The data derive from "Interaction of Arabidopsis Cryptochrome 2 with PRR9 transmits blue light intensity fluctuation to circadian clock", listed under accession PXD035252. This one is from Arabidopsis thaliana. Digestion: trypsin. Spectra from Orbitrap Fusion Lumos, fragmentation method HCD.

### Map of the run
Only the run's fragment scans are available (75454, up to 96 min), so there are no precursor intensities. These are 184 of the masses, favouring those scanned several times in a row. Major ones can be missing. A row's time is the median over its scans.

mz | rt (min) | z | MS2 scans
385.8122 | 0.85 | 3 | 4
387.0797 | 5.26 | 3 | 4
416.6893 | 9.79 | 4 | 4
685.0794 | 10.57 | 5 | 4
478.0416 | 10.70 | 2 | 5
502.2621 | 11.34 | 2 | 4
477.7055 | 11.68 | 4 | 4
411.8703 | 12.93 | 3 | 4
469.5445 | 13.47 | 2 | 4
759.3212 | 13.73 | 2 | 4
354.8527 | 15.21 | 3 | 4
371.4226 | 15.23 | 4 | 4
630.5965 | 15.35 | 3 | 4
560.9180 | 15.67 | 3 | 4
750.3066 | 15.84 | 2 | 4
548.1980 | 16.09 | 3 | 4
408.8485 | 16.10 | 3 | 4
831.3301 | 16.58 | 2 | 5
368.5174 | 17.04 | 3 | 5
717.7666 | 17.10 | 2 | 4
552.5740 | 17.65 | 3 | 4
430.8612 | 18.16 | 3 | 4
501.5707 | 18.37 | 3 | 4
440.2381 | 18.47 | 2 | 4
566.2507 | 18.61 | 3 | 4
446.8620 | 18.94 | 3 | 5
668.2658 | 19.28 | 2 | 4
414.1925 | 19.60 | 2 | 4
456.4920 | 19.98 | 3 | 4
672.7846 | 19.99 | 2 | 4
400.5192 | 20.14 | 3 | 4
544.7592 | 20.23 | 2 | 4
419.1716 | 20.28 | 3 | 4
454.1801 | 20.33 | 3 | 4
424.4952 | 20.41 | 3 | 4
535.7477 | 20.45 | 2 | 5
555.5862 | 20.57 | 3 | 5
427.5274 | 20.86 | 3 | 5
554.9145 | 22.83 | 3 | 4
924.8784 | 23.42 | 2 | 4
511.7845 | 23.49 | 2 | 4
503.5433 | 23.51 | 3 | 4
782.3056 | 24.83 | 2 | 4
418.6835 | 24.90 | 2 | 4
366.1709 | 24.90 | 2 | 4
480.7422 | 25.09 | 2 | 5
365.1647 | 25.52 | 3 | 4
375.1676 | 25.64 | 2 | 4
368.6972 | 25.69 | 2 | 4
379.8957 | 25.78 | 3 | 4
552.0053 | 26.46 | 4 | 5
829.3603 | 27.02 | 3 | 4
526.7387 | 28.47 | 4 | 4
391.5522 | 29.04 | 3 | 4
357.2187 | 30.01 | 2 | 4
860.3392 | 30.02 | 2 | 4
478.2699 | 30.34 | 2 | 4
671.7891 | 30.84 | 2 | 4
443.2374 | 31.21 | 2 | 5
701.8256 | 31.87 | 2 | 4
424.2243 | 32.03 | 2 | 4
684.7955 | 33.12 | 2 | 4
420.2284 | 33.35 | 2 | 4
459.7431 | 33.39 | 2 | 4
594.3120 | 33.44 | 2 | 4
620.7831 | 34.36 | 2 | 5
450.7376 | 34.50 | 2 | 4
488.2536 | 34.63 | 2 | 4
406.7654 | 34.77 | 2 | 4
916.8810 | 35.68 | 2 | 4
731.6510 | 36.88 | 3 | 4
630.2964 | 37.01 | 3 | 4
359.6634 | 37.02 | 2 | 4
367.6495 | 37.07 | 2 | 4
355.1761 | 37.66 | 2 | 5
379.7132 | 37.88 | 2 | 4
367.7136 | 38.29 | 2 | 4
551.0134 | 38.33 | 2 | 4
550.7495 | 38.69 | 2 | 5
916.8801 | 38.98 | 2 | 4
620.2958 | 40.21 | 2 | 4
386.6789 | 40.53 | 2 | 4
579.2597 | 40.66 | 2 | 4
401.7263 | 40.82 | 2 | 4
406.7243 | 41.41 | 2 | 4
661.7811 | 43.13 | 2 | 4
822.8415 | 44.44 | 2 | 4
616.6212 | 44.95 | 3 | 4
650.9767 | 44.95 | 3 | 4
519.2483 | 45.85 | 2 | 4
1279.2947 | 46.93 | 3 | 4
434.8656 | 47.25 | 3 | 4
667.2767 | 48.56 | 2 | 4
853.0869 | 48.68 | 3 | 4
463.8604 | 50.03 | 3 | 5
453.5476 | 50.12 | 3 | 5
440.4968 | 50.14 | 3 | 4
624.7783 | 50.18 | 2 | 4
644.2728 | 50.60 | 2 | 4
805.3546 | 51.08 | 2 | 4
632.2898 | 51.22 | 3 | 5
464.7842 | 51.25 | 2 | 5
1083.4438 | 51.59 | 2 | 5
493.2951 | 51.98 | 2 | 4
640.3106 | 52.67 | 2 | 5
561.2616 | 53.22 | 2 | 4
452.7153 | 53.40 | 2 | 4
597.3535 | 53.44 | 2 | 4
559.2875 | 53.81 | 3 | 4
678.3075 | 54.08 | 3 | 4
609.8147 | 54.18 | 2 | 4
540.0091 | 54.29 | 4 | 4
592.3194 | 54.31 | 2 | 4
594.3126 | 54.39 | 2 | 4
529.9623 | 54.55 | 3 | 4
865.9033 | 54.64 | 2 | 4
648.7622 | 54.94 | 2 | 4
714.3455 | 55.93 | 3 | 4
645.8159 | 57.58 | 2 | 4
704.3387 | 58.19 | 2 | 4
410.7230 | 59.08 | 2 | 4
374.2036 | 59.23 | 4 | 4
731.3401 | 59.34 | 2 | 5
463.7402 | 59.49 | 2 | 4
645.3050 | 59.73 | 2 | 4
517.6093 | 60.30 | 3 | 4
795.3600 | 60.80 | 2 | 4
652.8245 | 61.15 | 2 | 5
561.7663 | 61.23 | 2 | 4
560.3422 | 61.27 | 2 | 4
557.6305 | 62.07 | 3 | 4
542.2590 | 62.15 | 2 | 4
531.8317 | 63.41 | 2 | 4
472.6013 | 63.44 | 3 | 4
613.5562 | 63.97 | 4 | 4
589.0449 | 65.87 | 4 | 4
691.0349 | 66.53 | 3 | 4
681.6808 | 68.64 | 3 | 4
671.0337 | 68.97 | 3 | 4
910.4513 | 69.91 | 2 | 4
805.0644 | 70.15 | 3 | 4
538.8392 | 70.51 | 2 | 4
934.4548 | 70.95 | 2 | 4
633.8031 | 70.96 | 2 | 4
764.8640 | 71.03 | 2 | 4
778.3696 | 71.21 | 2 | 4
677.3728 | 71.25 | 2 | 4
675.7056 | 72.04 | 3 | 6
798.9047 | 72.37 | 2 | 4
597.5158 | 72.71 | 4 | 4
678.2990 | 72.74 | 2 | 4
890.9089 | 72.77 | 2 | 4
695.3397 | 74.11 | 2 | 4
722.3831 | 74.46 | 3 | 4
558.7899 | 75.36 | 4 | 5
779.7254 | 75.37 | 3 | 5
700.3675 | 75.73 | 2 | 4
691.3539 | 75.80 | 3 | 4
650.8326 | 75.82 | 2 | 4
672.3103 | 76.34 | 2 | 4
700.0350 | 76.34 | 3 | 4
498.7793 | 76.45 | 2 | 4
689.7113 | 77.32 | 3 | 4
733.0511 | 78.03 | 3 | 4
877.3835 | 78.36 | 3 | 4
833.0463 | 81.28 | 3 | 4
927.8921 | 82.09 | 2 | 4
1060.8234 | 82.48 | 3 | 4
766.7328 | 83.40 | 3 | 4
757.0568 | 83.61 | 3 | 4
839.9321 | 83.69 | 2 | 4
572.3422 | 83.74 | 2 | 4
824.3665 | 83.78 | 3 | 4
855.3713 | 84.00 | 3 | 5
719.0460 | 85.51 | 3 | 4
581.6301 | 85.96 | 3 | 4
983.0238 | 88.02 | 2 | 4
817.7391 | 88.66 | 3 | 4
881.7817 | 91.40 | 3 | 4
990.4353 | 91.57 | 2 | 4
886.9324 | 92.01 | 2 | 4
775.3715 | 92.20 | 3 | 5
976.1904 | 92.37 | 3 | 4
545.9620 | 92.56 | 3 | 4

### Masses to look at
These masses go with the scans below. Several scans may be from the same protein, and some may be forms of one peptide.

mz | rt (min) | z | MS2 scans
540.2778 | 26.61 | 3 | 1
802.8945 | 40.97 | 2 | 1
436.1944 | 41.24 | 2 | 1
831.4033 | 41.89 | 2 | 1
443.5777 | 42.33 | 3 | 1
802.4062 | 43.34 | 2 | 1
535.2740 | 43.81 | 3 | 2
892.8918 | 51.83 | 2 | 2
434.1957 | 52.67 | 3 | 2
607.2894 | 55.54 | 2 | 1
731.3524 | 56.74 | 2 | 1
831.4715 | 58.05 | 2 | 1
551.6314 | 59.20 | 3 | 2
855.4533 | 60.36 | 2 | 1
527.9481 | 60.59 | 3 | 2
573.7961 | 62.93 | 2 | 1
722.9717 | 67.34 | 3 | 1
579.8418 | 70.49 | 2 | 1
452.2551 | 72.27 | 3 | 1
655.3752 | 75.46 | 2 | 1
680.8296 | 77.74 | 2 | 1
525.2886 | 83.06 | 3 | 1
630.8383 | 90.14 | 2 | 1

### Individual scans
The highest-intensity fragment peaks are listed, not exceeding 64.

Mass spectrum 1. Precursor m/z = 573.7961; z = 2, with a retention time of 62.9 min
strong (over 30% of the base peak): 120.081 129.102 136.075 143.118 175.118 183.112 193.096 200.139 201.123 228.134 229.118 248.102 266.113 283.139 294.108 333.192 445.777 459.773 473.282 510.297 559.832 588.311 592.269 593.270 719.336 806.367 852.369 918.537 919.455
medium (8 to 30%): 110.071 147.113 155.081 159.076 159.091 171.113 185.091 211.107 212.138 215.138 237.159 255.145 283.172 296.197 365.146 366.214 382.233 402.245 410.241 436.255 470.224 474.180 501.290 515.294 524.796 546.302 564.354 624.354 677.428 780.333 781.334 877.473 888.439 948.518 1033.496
Marked peaks:
147.11: y1 +K
333.19: y2 +W
719.34: y6
806.37: y7 +S
919.46: y8 +I
1033.50: y9 +N
228.13: b2 +LN
129.10: y1-H2O
211.11: b2-NH3
410.24: b4-H2O
200.14: a2
159.09: immonium W
Candidates:
#1 LNISGEEAWK [90%]
Protein: DNA-damage-repair/toleration protein 111 (DRT111, P42698)

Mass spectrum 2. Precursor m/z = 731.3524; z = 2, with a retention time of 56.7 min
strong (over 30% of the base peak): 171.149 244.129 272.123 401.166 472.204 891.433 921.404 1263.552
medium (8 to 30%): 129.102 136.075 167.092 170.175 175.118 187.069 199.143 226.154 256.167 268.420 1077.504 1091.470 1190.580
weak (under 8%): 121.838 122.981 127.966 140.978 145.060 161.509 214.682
Marked peaks:
175.12: y1 +R
921.40: y8
1077.50: y10 +GV
1263.55: y12 +GE
199.14: b2 +VV
256.17: b3 +G
171.15: a2
244.13: VGS internal
Candidates:
#1 VVGEGVGSTWDEAR [80%]
#2 anything else [20%]

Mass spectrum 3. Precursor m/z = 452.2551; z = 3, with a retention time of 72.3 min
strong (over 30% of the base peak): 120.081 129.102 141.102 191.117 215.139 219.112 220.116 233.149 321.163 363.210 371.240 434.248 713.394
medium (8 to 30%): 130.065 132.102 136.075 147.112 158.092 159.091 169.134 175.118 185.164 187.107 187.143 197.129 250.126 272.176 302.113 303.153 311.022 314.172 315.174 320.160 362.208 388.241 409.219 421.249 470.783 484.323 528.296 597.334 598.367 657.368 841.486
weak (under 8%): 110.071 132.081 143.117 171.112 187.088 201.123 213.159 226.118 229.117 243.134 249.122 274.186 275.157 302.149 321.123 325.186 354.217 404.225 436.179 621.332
Marked peaks:
175.12: y1 +R
274.19: y2 +V
371.24: y3 +P
484.32: y4 +L
598.37: y5 +N
713.39: y6 +D
841.49: y7 +K
421.25: y7++
470.78: y8++ +V
528.30: y9++ +D
621.33: y10++ +W
158.09: y1-NH3
354.22: y3-NH3
272.18: a2
325.19: NLP internal
159.09: immonium W
Candidates:
#1 LWDVKDNLPVR [99%]
Protein: E3 ubiquitin-protein ligase COP1 (COP1, P43254)

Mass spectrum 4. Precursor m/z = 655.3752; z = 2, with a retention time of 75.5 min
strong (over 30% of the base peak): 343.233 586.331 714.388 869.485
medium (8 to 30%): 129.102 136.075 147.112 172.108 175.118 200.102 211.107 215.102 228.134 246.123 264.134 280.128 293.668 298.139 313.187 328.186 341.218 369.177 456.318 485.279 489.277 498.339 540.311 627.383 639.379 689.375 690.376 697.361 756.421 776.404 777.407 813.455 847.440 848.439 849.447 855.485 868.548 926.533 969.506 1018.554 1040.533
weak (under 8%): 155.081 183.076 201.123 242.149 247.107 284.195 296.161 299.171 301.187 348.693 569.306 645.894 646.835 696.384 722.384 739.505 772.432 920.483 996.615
Marked peaks:
175.12: y1 +R
772.43: y7
869.49: y8 +P
215.10: b2 +VD
328.19: b3 +L
639.38: b6 +LPT
Candidates:
#1 VDLLPTQISPAR [99%]
Protein: GTP-binding protein BRASSINAZOLE INSENSITIVE PALE GREEN 2, chloroplastic (BPG2, Q8W4I6)
Probable second peptide in the scan: QALQEAVILPVK (2+, m/z 654.90): y1 147.11, b2 200.10, b3 313.19, y3 343.23, y4 456.32, y7 739.51, y8 868.55, y9 996.62

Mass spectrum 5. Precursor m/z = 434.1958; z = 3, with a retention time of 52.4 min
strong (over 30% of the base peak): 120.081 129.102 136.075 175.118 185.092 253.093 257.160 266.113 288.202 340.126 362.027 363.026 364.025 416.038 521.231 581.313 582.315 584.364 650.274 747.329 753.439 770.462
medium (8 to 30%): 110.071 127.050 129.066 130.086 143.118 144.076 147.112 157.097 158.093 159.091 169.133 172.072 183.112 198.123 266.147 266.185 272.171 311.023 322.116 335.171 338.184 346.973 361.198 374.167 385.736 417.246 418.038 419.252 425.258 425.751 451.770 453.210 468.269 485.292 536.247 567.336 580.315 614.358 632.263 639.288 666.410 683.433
Marked peaks:
175.12: y1 +R
361.20: y2 +W
521.23: y3 +C(cam)
650.27: y4 +E
747.33: y5 +P
374.17: y5++
253.09: b2 +DH
127.05: b2++
340.13: b3 +S
453.21: b4 +L
158.09: y1-NH3
632.26: y4-H2O
322.12: b3-H2O
536.25: b5-H2O
338.18: HSL internal
110.07: immonium H
159.09: immonium W
Candidates:
#1 DHSLTPEC(cam)WR [99%]
Protein: Probable xyloglucan endotransglucosylase/hydrolase protein 32 (XTH32, Q9SJL9)

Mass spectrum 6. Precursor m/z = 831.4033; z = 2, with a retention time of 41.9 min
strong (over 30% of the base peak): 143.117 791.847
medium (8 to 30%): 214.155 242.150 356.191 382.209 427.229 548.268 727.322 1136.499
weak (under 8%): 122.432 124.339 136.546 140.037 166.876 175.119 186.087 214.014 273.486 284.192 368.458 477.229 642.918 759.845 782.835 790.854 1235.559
Marked peaks:
477.23: y4
548.27: y5 +A
1136.50: y11
1235.56: y12 +V
242.15: b2 +(cam)-LA
356.19: b3 +N
427.23: b4 +A
143.12: a1
214.16: a2
186.09: AN internal
Candidates:
#1 (cam)-LANAVSSGDLEAQDSK [40%]
#2 anything else [60%]
Protein: Protein TIC110, chloroplastic (TIC110, Q8LPR9), if the peptide is right

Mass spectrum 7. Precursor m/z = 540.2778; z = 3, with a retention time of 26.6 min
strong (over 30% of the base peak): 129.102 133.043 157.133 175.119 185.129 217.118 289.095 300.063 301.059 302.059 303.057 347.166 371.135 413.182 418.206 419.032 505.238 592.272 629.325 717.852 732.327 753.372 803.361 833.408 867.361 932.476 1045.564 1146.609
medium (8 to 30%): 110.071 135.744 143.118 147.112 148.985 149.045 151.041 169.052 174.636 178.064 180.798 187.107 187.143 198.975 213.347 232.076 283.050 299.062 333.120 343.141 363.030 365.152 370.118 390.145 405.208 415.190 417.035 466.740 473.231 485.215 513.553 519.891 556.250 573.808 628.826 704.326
Marked peaks:
147.11: y1 +K
405.21: y4 +NSG
833.41: y8
932.48: y9 +V
466.74: y9++
1045.56: y10 +I
1146.61: y11 +T
573.81: y11++
717.85: y13++ +C(cam)Q
753.37: y14++ +A
185.13: b2 +LA
129.10: y1-H2O
187.11: y2-NH3
628.83: y12-H2O++
629.33: y12-NH3++
556.25: b5-H2O
157.13: a2
390.15: C(cam)QT internal
133.04: immonium C(cam)
Candidates:
#1 LAC(cam)QTIVGNKENSGK [99%]
Protein: 2Fe-2S ferredoxin-like superfamily protein (At4g32590, F4JUE0)

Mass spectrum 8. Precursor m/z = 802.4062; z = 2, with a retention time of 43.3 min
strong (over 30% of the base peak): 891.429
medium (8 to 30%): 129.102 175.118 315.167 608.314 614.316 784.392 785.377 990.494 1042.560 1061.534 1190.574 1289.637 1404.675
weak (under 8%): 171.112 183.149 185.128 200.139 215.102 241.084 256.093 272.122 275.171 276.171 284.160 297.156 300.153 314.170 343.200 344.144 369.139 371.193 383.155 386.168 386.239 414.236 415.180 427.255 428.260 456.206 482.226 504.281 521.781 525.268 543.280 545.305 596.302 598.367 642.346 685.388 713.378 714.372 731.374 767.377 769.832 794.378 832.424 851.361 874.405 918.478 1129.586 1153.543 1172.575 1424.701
Marked peaks:
175.12: y1 +R
276.17: y2 +T
608.31: y5 +GFQ
794.38: y7 +GE
891.43: y8 +P
990.49: y9 +V
1061.53: y10 +A
1190.57: y11 +E
1289.64: y12 +V
1404.68: y13 +D
200.14: b2 +AK
315.17: b3 +D
414.24: b4 +V
543.28: b5 +E
614.32: b6 +A
713.38: b7 +V
874.41: y8-NH3
1172.58: y11-H2O
297.16: b3-H2O
525.27: b5-H2O
596.30: b6-H2O
386.24: a4
685.39: a7
171.11: AV internal
215.10: DV internal
300.15: VEA internal
344.14: DVE internal
415.18: DVEA internal
Candidates:
#1 AKDVEAVPGEGFQTR [99%]
Protein: Aquaporin PIP2-1 (PIP2-1, P43286)

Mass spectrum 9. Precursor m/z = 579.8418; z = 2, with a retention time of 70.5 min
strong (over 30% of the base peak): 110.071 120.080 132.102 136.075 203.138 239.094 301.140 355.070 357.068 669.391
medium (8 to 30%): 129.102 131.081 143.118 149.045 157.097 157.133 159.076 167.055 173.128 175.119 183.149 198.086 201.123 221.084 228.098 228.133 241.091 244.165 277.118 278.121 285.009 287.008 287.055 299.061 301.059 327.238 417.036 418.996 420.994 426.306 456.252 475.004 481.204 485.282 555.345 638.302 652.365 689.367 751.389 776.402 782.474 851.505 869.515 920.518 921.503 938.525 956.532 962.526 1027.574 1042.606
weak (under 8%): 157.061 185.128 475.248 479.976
Marked peaks:
132.10: y1 +L
203.14: y2 +A
327.24: b3 +KVV
426.31: b4 +V
555.35: b5 +E
669.39: b6 +N
782.47: b7 +I
956.53: b9 +SS
1027.57: b10 +A
185.13: y2-H2O
652.37: b6-NH3
938.53: b9-H2O
Candidates:
#1 KVVVENISSAL [99%]
Protein: Protein TIC110, chloroplastic (TIC110, Q8LPR9)

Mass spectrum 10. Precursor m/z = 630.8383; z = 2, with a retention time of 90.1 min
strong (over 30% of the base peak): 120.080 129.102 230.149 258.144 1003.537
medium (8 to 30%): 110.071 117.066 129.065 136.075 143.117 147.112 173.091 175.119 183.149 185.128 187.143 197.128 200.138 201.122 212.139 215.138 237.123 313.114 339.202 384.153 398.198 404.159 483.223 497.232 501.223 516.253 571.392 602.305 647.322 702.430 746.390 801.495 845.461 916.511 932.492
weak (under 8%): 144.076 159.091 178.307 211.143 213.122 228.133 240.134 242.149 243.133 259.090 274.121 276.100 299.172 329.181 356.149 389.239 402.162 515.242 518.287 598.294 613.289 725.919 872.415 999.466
Marked peaks:
147.11: y1 +K
389.24: y3 +LE
518.29: y4 +E
647.32: y5 +E
746.39: y6 +V
845.46: y7 +V
932.49: y8 +S
1003.54: y9 +A
258.14: b2 +(cam)-SL
329.18: b3 +A
129.10: y1-H2O
240.13: b2-H2O
398.20: b4-H2O
117.07: a1
230.15: a2
Candidates:
#1 (cam)-SLASVVEELEK [55%]
#2 anything else [45%]
Protein: Protein TIC110, chloroplastic (TIC110, Q8LPR9), if the peptide is right

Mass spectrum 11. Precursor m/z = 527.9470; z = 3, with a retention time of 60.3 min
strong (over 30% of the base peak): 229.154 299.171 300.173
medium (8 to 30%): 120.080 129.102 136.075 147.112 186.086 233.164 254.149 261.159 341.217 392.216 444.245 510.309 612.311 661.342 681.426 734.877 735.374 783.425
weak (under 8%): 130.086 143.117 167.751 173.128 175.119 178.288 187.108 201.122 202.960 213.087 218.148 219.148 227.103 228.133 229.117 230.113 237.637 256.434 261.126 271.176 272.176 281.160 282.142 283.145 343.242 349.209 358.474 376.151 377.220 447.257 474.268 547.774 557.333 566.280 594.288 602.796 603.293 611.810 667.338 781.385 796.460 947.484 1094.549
Marked peaks:
147.11: y1 +K
349.21: y3 +TT
947.48: y8
1094.55: y9 +F
547.77: y9++
611.81: y10++ +Q
661.34: y11++ +V
734.88: y12++ +F
261.16: b2 +IF
129.10: y1-H2O
130.09: y1-NH3
602.80: y10-H2O++
603.29: y10-NH3++
233.16: a2
120.08: immonium F
612.31: y10++ 13C
735.37: y12++ 13C
Candidates:
#1 IFVQFSRPEETTK [99%]
Protein: DNA-damage-repair/toleration protein 111 (DRT111, P42698)

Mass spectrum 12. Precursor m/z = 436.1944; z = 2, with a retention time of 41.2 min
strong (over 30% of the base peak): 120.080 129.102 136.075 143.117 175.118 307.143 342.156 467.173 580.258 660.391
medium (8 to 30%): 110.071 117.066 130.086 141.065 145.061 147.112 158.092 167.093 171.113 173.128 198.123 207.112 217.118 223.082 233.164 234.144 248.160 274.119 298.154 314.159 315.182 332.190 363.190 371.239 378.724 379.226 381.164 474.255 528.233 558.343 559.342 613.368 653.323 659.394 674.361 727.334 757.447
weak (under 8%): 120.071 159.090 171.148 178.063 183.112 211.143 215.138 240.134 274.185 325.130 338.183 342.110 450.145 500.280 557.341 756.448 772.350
Marked peaks:
147.11: y1 +K
307.14: y2 +C(cam)
467.17: y3 +C(cam)
580.26: y4 +L
145.06: b2 +GS
129.10: y1-H2O
130.09: y1-NH3
450.15: y3-NH3
274.12: b3-H2O
117.07: a2
120.08: immonium F
Candidates:
#1 GSFLC(cam)C(cam)K [99%]
Protein: a variant or close relative of Large ribosomal subunit protein uL13z (RPL13AA, Q9SFU1)

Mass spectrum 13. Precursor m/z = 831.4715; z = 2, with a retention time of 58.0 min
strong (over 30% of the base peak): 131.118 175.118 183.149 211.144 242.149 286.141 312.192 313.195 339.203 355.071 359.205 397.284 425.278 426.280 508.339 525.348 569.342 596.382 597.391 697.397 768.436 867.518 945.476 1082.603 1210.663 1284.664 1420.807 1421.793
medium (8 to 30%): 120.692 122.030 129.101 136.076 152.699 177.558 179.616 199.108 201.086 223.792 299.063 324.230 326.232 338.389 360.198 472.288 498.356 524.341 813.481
Marked peaks:
175.12: y1 +R
359.21: y3 +PS
472.29: y4 +L
569.34: y5 +P
697.40: y6 +Q
768.44: y7 +A
867.52: y8 +V
1082.60: y10 +SQ
1210.66: y11 +Q
1420.81: y13 +PI
242.15: b2 +LQ
339.20: b3 +P
Candidates:
#1 LQPIQSQVAQPLPSR [99%]
Protein: Nonsense-mediated mRNA decay factor SMG7 (SMG7, A9QM73)

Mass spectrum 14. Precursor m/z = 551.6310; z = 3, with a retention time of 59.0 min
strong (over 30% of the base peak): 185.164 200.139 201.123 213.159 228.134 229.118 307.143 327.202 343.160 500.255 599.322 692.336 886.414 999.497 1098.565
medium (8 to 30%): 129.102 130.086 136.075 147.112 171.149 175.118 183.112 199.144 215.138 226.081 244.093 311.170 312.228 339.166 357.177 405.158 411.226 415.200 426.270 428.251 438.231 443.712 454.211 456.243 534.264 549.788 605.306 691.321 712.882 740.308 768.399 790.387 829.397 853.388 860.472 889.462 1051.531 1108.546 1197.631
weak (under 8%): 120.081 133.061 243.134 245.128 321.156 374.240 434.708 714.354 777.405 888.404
Marked peaks:
147.11: y1 +K
374.24: y4 +GGI
534.26: y5 +C(cam)
605.31: y6 +A
692.34: y7 +S
829.40: y8 +H
415.20: y8++
886.41: y9 +G
443.71: y9++
999.50: y10 +I
500.26: y10++
1098.57: y11 +V
549.79: y11++
1197.63: y12 +V
599.32: y12++
712.88: y14++ +NI
777.41: y15++ +E
229.12: b2 +VE
343.16: b3 +N
456.24: b4 +I
129.10: y1-H2O
130.09: y1-NH3
434.71: y9-H2O++
768.40: y15-H2O++
438.23: b4-H2O
201.12: a2
428.25: a4
171.15: VV-CO internal
185.16: IV-CO internal
199.14: VV internal
200.14: NI-CO internal
213.16: IV internal
226.08: EN-H2O internal
228.13: NI internal
244.09: EN internal
312.23: IVV internal
327.20: NIV internal
339.17: ENI-H2O internal
357.18: ENI internal
426.27: NIVV internal
Candidates:
#1 VENIVVIGHSAC(cam)GGIK [99%]
Protein: Beta carbonic anhydrase 2, chloroplastic (BCA2, P42737) (or a close relative)

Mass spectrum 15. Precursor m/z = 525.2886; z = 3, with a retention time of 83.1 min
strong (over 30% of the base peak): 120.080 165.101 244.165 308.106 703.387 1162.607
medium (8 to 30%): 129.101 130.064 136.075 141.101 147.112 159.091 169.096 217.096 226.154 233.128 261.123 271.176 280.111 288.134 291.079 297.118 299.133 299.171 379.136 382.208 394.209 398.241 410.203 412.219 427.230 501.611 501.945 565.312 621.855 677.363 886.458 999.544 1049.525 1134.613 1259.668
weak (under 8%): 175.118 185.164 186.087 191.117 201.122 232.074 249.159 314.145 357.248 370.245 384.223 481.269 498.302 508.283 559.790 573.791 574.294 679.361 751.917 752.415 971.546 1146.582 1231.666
Marked peaks:
147.11: y1 +K
244.17: y2 +P
357.25: y3 +L
565.31: y9++
621.86: y10++ +L
703.39: y11++ +Y
751.92: y12++ +P
501.61: y12+++
169.10: b2 +AP
574.29: b5 +YLE
129.10: y1-H2O
226.15: y2-H2O
314.15: b3-H2O
427.23: b4-H2O
141.10: a2
120.08: immonium F
136.08: immonium Y
159.09: immonium W
501.95: y12+++ 13C
752.42: y12++ 13C
Candidates:
#1 APYLERPGFWLPK [99%]
Protein: GTP-binding protein BRASSINAZOLE INSENSITIVE PALE GREEN 2, chloroplastic (BPG2, Q8W4I6)

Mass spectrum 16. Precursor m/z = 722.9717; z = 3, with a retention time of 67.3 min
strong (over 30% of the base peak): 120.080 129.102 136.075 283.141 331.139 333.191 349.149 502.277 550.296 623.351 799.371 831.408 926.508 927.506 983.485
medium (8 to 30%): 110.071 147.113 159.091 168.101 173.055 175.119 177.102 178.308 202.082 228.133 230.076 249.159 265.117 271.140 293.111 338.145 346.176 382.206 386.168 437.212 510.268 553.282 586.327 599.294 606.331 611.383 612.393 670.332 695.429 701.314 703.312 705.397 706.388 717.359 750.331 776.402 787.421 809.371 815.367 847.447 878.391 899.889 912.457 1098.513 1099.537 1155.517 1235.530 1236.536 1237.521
Marked peaks:
147.11: y1 +K
333.19: y2 +W
599.29: y4 +HE
670.33: y5 +A
799.37: y6 +E
912.46: y7 +I
983.49: y8 +A
1098.51: y9 +D
173.06: b2 +GD
230.08: b3 +G
129.10: y1-H2O
202.08: a3
338.15: EAH internal
110.07: immonium H
120.08: immonium F
136.08: immonium Y
159.09: immonium W
Candidates:
#1 GDGFYEGGDNGDAIEAHEWK [99%]
Protein: ENHANCED DISEASE RESISTANCE protein (DUF1336) (At5g35180, F4JYC1)

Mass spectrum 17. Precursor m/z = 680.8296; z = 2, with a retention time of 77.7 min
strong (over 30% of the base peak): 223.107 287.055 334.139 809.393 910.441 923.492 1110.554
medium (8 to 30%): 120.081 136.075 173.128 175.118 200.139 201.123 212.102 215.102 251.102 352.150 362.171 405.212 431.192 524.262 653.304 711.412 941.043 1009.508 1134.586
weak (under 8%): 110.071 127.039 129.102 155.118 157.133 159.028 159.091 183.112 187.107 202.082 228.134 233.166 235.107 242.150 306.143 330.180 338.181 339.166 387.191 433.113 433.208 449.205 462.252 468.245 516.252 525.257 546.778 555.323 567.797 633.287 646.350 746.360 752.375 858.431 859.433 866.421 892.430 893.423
Marked peaks: nothing assigned
Candidates: unassigned

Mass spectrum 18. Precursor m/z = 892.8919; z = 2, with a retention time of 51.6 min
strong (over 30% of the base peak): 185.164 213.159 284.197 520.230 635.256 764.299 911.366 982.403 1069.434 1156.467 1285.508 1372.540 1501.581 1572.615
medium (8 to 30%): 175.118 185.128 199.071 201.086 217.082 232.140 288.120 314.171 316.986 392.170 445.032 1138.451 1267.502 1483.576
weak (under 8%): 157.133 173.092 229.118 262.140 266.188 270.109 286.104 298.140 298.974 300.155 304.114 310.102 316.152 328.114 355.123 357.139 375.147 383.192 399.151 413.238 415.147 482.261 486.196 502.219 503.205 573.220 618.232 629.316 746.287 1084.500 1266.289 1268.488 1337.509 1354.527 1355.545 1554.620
Marked peaks:
175.12: y1 +R
232.14: y2 +G
392.17: y3 +C(cam)
520.23: y4 +Q
635.26: y5 +D
764.30: y6 +E
911.37: y7 +F
982.40: y8 +A
1069.43: y9 +S
1156.47: y10 +S
1285.51: y11 +E
1372.54: y12 +S
1501.58: y13 +E
1572.62: y14 +A
213.16: b2 +VL
284.20: b3 +A
413.24: b4 +E
629.32: b6 +SE
375.15: y3-NH3
502.22: y4-H2O
503.21: y4-NH3
618.23: y5-NH3
746.29: y6-H2O
1138.45: y10-H2O
1267.50: y11-H2O
1268.49: y11-NH3
1354.53: y12-H2O
1483.58: y13-H2O
1554.62: y14-H2O
266.19: b3-H2O
482.26: b5-H2O
185.16: a2
157.13: LA-CO internal
173.09: AE-CO internal
185.13: LA internal
199.07: ES-H2O internal
201.09: AE internal
217.08: ES internal
270.11: AES-H2O internal
286.10: SES-H2O internal
288.12: AES internal
304.11: SES internal
314.17: LAE internal
Candidates:
#1 VLAESESSAFEDQC(cam)GR [99%]
Protein: Beta carbonic anhydrase 2, chloroplastic (BCA2, P42737)

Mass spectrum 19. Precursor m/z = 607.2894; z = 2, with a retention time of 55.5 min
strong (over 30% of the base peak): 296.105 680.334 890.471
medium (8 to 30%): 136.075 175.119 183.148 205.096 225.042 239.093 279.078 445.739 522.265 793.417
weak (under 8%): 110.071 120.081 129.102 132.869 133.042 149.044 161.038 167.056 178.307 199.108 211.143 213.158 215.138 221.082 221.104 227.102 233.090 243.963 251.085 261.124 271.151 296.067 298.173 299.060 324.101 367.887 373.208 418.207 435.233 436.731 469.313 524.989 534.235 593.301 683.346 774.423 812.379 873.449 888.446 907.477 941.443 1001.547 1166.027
Marked peaks:
175.12: y1 +R
435.23: y3 +PY
522.27: y4 +S
593.30: y5 +A
680.33: y6 +S
793.42: y7 +L
890.47: y8 +P
445.74: y8++
324.10: b2 +C(cam)Y
534.24: b4 +PL
418.21: y3-NH3
873.45: y8-NH3
436.73: y8-H2O++
133.04: a1
296.11: a2
183.15: PL-CO internal
211.14: PL internal
261.12: YP internal
298.17: PLS internal
136.08: immonium Y
Candidates:
#1 C(cam)YPLSASPYR [99%]
Protein: Probable xyloglucan endotransglucosylase/hydrolase protein 32 (XTH32, Q9SJL9)

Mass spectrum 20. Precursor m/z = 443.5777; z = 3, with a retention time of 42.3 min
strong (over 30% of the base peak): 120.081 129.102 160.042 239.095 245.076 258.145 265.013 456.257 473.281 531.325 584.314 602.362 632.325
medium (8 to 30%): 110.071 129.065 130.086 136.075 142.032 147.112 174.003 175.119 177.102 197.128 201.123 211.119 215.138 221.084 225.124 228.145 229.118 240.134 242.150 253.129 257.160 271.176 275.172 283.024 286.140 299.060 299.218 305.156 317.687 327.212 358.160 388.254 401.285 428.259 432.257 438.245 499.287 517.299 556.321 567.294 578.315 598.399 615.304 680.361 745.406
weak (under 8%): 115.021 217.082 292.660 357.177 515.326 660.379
Marked peaks:
147.11: y1 +K
275.17: y2 +Q
388.25: y3 +L
517.30: y4 +E
632.33: y5 +D
745.41: y6 +L
228.15: b2 +AR
327.21: b3 +V
456.26: b4 +E
584.31: b5 +Q
292.66: b5++
129.10: y1-H2O
130.09: y1-NH3
257.16: y2-H2O
258.15: y2-NH3
499.29: y4-H2O
615.30: y5-NH3
211.12: b2-NH3
438.25: b4-H2O
567.29: b5-NH3
680.36: b6-NH3
299.22: a3
428.26: a4
556.32: a5
357.18: VEQ internal
358.16: LDE internal
Candidates:
#1 ARVEQLDELQK [99%]
Protein: Protein TIC110, chloroplastic (TIC110, Q8LPR9)

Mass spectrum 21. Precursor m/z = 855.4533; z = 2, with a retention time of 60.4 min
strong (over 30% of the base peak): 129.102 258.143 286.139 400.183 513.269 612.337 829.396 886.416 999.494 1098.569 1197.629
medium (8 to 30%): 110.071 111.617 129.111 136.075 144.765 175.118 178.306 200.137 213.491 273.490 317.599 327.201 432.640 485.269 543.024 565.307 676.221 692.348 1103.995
Relative to scan 14, the neutral mass is about 57.02 Da heavier. Shared peaks include that scan's y7, y8, y9, y10, y11 and y12. Moved by the same mass: scan 14's b2 to 286.14, b3 to 400.18, b4 to 513.27.
Marked peaks:
692.35: y7
829.40: y8 +H
886.42: y9 +G
999.49: y10 +I
1098.57: y11 +V
1197.63: y12 +V
286.14: b2 +(cam)-VE
400.18: b3 +N
513.27: b4 +I
612.34: b5 +V
129.10: a1
258.14: a2
485.27: a4
327.20: NIV internal
110.07: immonium H
Candidates:
#1 (cam)-VENIVVIGHSAC(cam)GGIK [70%]
#2 anything else [30%]
Protein: Beta carbonic anhydrase 2, chloroplastic (BCA2, P42737) (or a close relative), if the peptide is right

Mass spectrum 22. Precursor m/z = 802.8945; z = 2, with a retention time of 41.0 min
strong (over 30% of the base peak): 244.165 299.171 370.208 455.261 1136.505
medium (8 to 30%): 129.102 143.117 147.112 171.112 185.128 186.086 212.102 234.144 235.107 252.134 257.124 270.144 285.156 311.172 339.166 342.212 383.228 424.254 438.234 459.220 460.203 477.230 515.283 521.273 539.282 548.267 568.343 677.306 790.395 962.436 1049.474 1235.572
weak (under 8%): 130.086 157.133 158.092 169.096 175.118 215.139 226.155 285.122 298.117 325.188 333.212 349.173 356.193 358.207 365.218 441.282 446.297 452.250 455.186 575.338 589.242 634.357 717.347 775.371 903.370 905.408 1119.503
Marked peaks:
147.11: y1 +K
234.14: y2 +S
349.17: y3 +D
477.23: y4 +Q
548.27: y5 +A
677.31: y6 +E
790.40: y7 +L
962.44: y9 +GD
1049.47: y10 +S
1136.51: y11 +S
1235.57: y12 +V
185.13: b2 +LA
299.17: b3 +N
370.21: b4 +A
129.10: y1-H2O
130.09: y1-NH3
459.22: y4-H2O
460.20: y4-NH3
452.25: b5-NH3
539.28: b6-NH3
157.13: a2
342.21: a4
143.12: AV-CO internal
158.09: AN-CO internal
171.11: AV internal
186.09: AN internal
257.12: ANA internal
285.16: NAV internal
356.19: ANAV internal
Candidates:
#1 LANAVSSGDLEAQDSK [99%]
Protein: Protein TIC110, chloroplastic (TIC110, Q8LPR9)

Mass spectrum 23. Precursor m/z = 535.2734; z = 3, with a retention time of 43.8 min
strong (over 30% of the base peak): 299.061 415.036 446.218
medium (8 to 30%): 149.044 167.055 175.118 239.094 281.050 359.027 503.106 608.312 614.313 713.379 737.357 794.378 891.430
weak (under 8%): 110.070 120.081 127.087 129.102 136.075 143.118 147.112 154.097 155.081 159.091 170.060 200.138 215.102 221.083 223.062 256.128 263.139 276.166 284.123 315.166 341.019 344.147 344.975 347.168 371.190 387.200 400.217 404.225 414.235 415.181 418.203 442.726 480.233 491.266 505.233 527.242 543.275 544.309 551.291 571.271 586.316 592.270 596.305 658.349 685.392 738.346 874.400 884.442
The same neutral mass as scan 8, at another charge and at about the same time. The peaks in common include that scan's b5, b6, b7, y1, y2, y5, y7 and y8.
Marked peaks:
175.12: y1 +R
276.17: y2 +T
404.23: y3 +Q
551.29: y4 +F
608.31: y5 +G
737.36: y6 +E
794.38: y7 +G
891.43: y8 +P
446.22: y8++
200.14: b2 +AK
315.17: b3 +D
414.24: b4 +V
543.28: b5 +E
614.31: b6 +A
713.38: b7 +V
387.20: y3-NH3
874.40: y8-NH3
263.14: b5-H2O++
596.31: b6-H2O
586.32: a6
284.12: PGE internal
344.15: DVE internal
415.18: DVEA internal
120.08: immonium F
Candidates:
#1 AKDVEAVPGEGFQTR [99%]
Protein: Aquaporin PIP2-1 (PIP2-1, P43286)

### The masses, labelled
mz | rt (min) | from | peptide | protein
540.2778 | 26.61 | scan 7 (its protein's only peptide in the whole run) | LAC(cam)QTIVGNKENSGK | 2Fe-2S ferredoxin-like superfamily protein (F4JUE0) (rests on one peptide)
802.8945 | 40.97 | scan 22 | LANAVSSGDLEAQDSK | TIC110
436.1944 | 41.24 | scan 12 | GSFLC(cam)C(cam)K | a variant or close relative of RPL13AA
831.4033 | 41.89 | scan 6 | (cam)-LANAVSSGDLEAQDSK (only a guess) | TIC110, if the peptide is right
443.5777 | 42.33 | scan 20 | ARVEQLDELQK | TIC110
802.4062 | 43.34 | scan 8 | AKDVEAVPGEGFQTR | PIP2-1
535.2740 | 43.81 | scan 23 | AKDVEAVPGEGFQTR | PIP2-1
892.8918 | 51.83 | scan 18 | VLAESESSAFEDQC(cam)GR | BCA2
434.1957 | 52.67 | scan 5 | DHSLTPEC(cam)WR | XTH32
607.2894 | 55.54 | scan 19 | C(cam)YPLSASPYR | XTH32
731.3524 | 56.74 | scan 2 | VVGEGVGSTWDEAR (uncertain) | -
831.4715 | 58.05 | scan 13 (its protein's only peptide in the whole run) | LQPIQSQVAQPLPSR | SMG7 (rests on one peptide)
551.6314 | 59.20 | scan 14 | VENIVVIGHSAC(cam)GGIK | BCA2 (or a close relative)
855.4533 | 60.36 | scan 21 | (cam)-VENIVVIGHSAC(cam)GGIK (uncertain) | BCA2 (or a close relative), if the peptide is right
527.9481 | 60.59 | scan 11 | IFVQFSRPEETTK | DRT111
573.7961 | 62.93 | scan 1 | LNISGEEAWK | DRT111
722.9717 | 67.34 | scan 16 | GDGFYEGGDNGDAIEAHEWK | ENHANCED DISEASE RESISTANCE protein (DUF1336) (F4JYC1)
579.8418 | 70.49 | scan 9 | KVVVENISSAL | TIC110
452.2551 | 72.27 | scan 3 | LWDVKDNLPVR | COP1
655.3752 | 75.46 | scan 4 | VDLLPTQISPAR | BPG2
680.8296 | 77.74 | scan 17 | no label | -
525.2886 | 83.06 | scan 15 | APYLERPGFWLPK | BPG2
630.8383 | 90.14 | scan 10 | (cam)-SLASVVEELEK (uncertain) | TIC110, if the peptide is right

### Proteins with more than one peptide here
- Scans 1 and 11: 2 peptides of DNA-damage-repair/toleration protein 111 (DRT111, P42698). These scans cover residues 162-171 and 335-347 of its 387 residues.
- Scans 4 and 15: 2 peptides of GTP-binding protein BRASSINAZOLE INSENSITIVE PALE GREEN 2, chloroplastic (BPG2, Q8W4I6). These scans cover residues 336-347 and 614-626 of its 660 residues.
- Scans 5 and 19: 2 peptides of Probable xyloglucan endotransglucosylase/hydrolase protein 32 (XTH32, Q9SJL9). These scans cover residues 250-259 and 290-299 of its 299 residues.
- Scans 9, 20 and 22: 3 peptides of Protein TIC110, chloroplastic (TIC110, Q8LPR9). These scans cover residues 348-358, 478-493 and 796-806 of its 1016 residues. Scans 6 and 10 may belong here too.
- Scans 14 and 18: 2 peptides of Beta carbonic anhydrase 2, chloroplastic (BCA2, P42737). These scans cover residues 214-229 and 259-274 of its 331 residues. 1 of the peptides could also come from a close relative. Scan 21 may belong here too.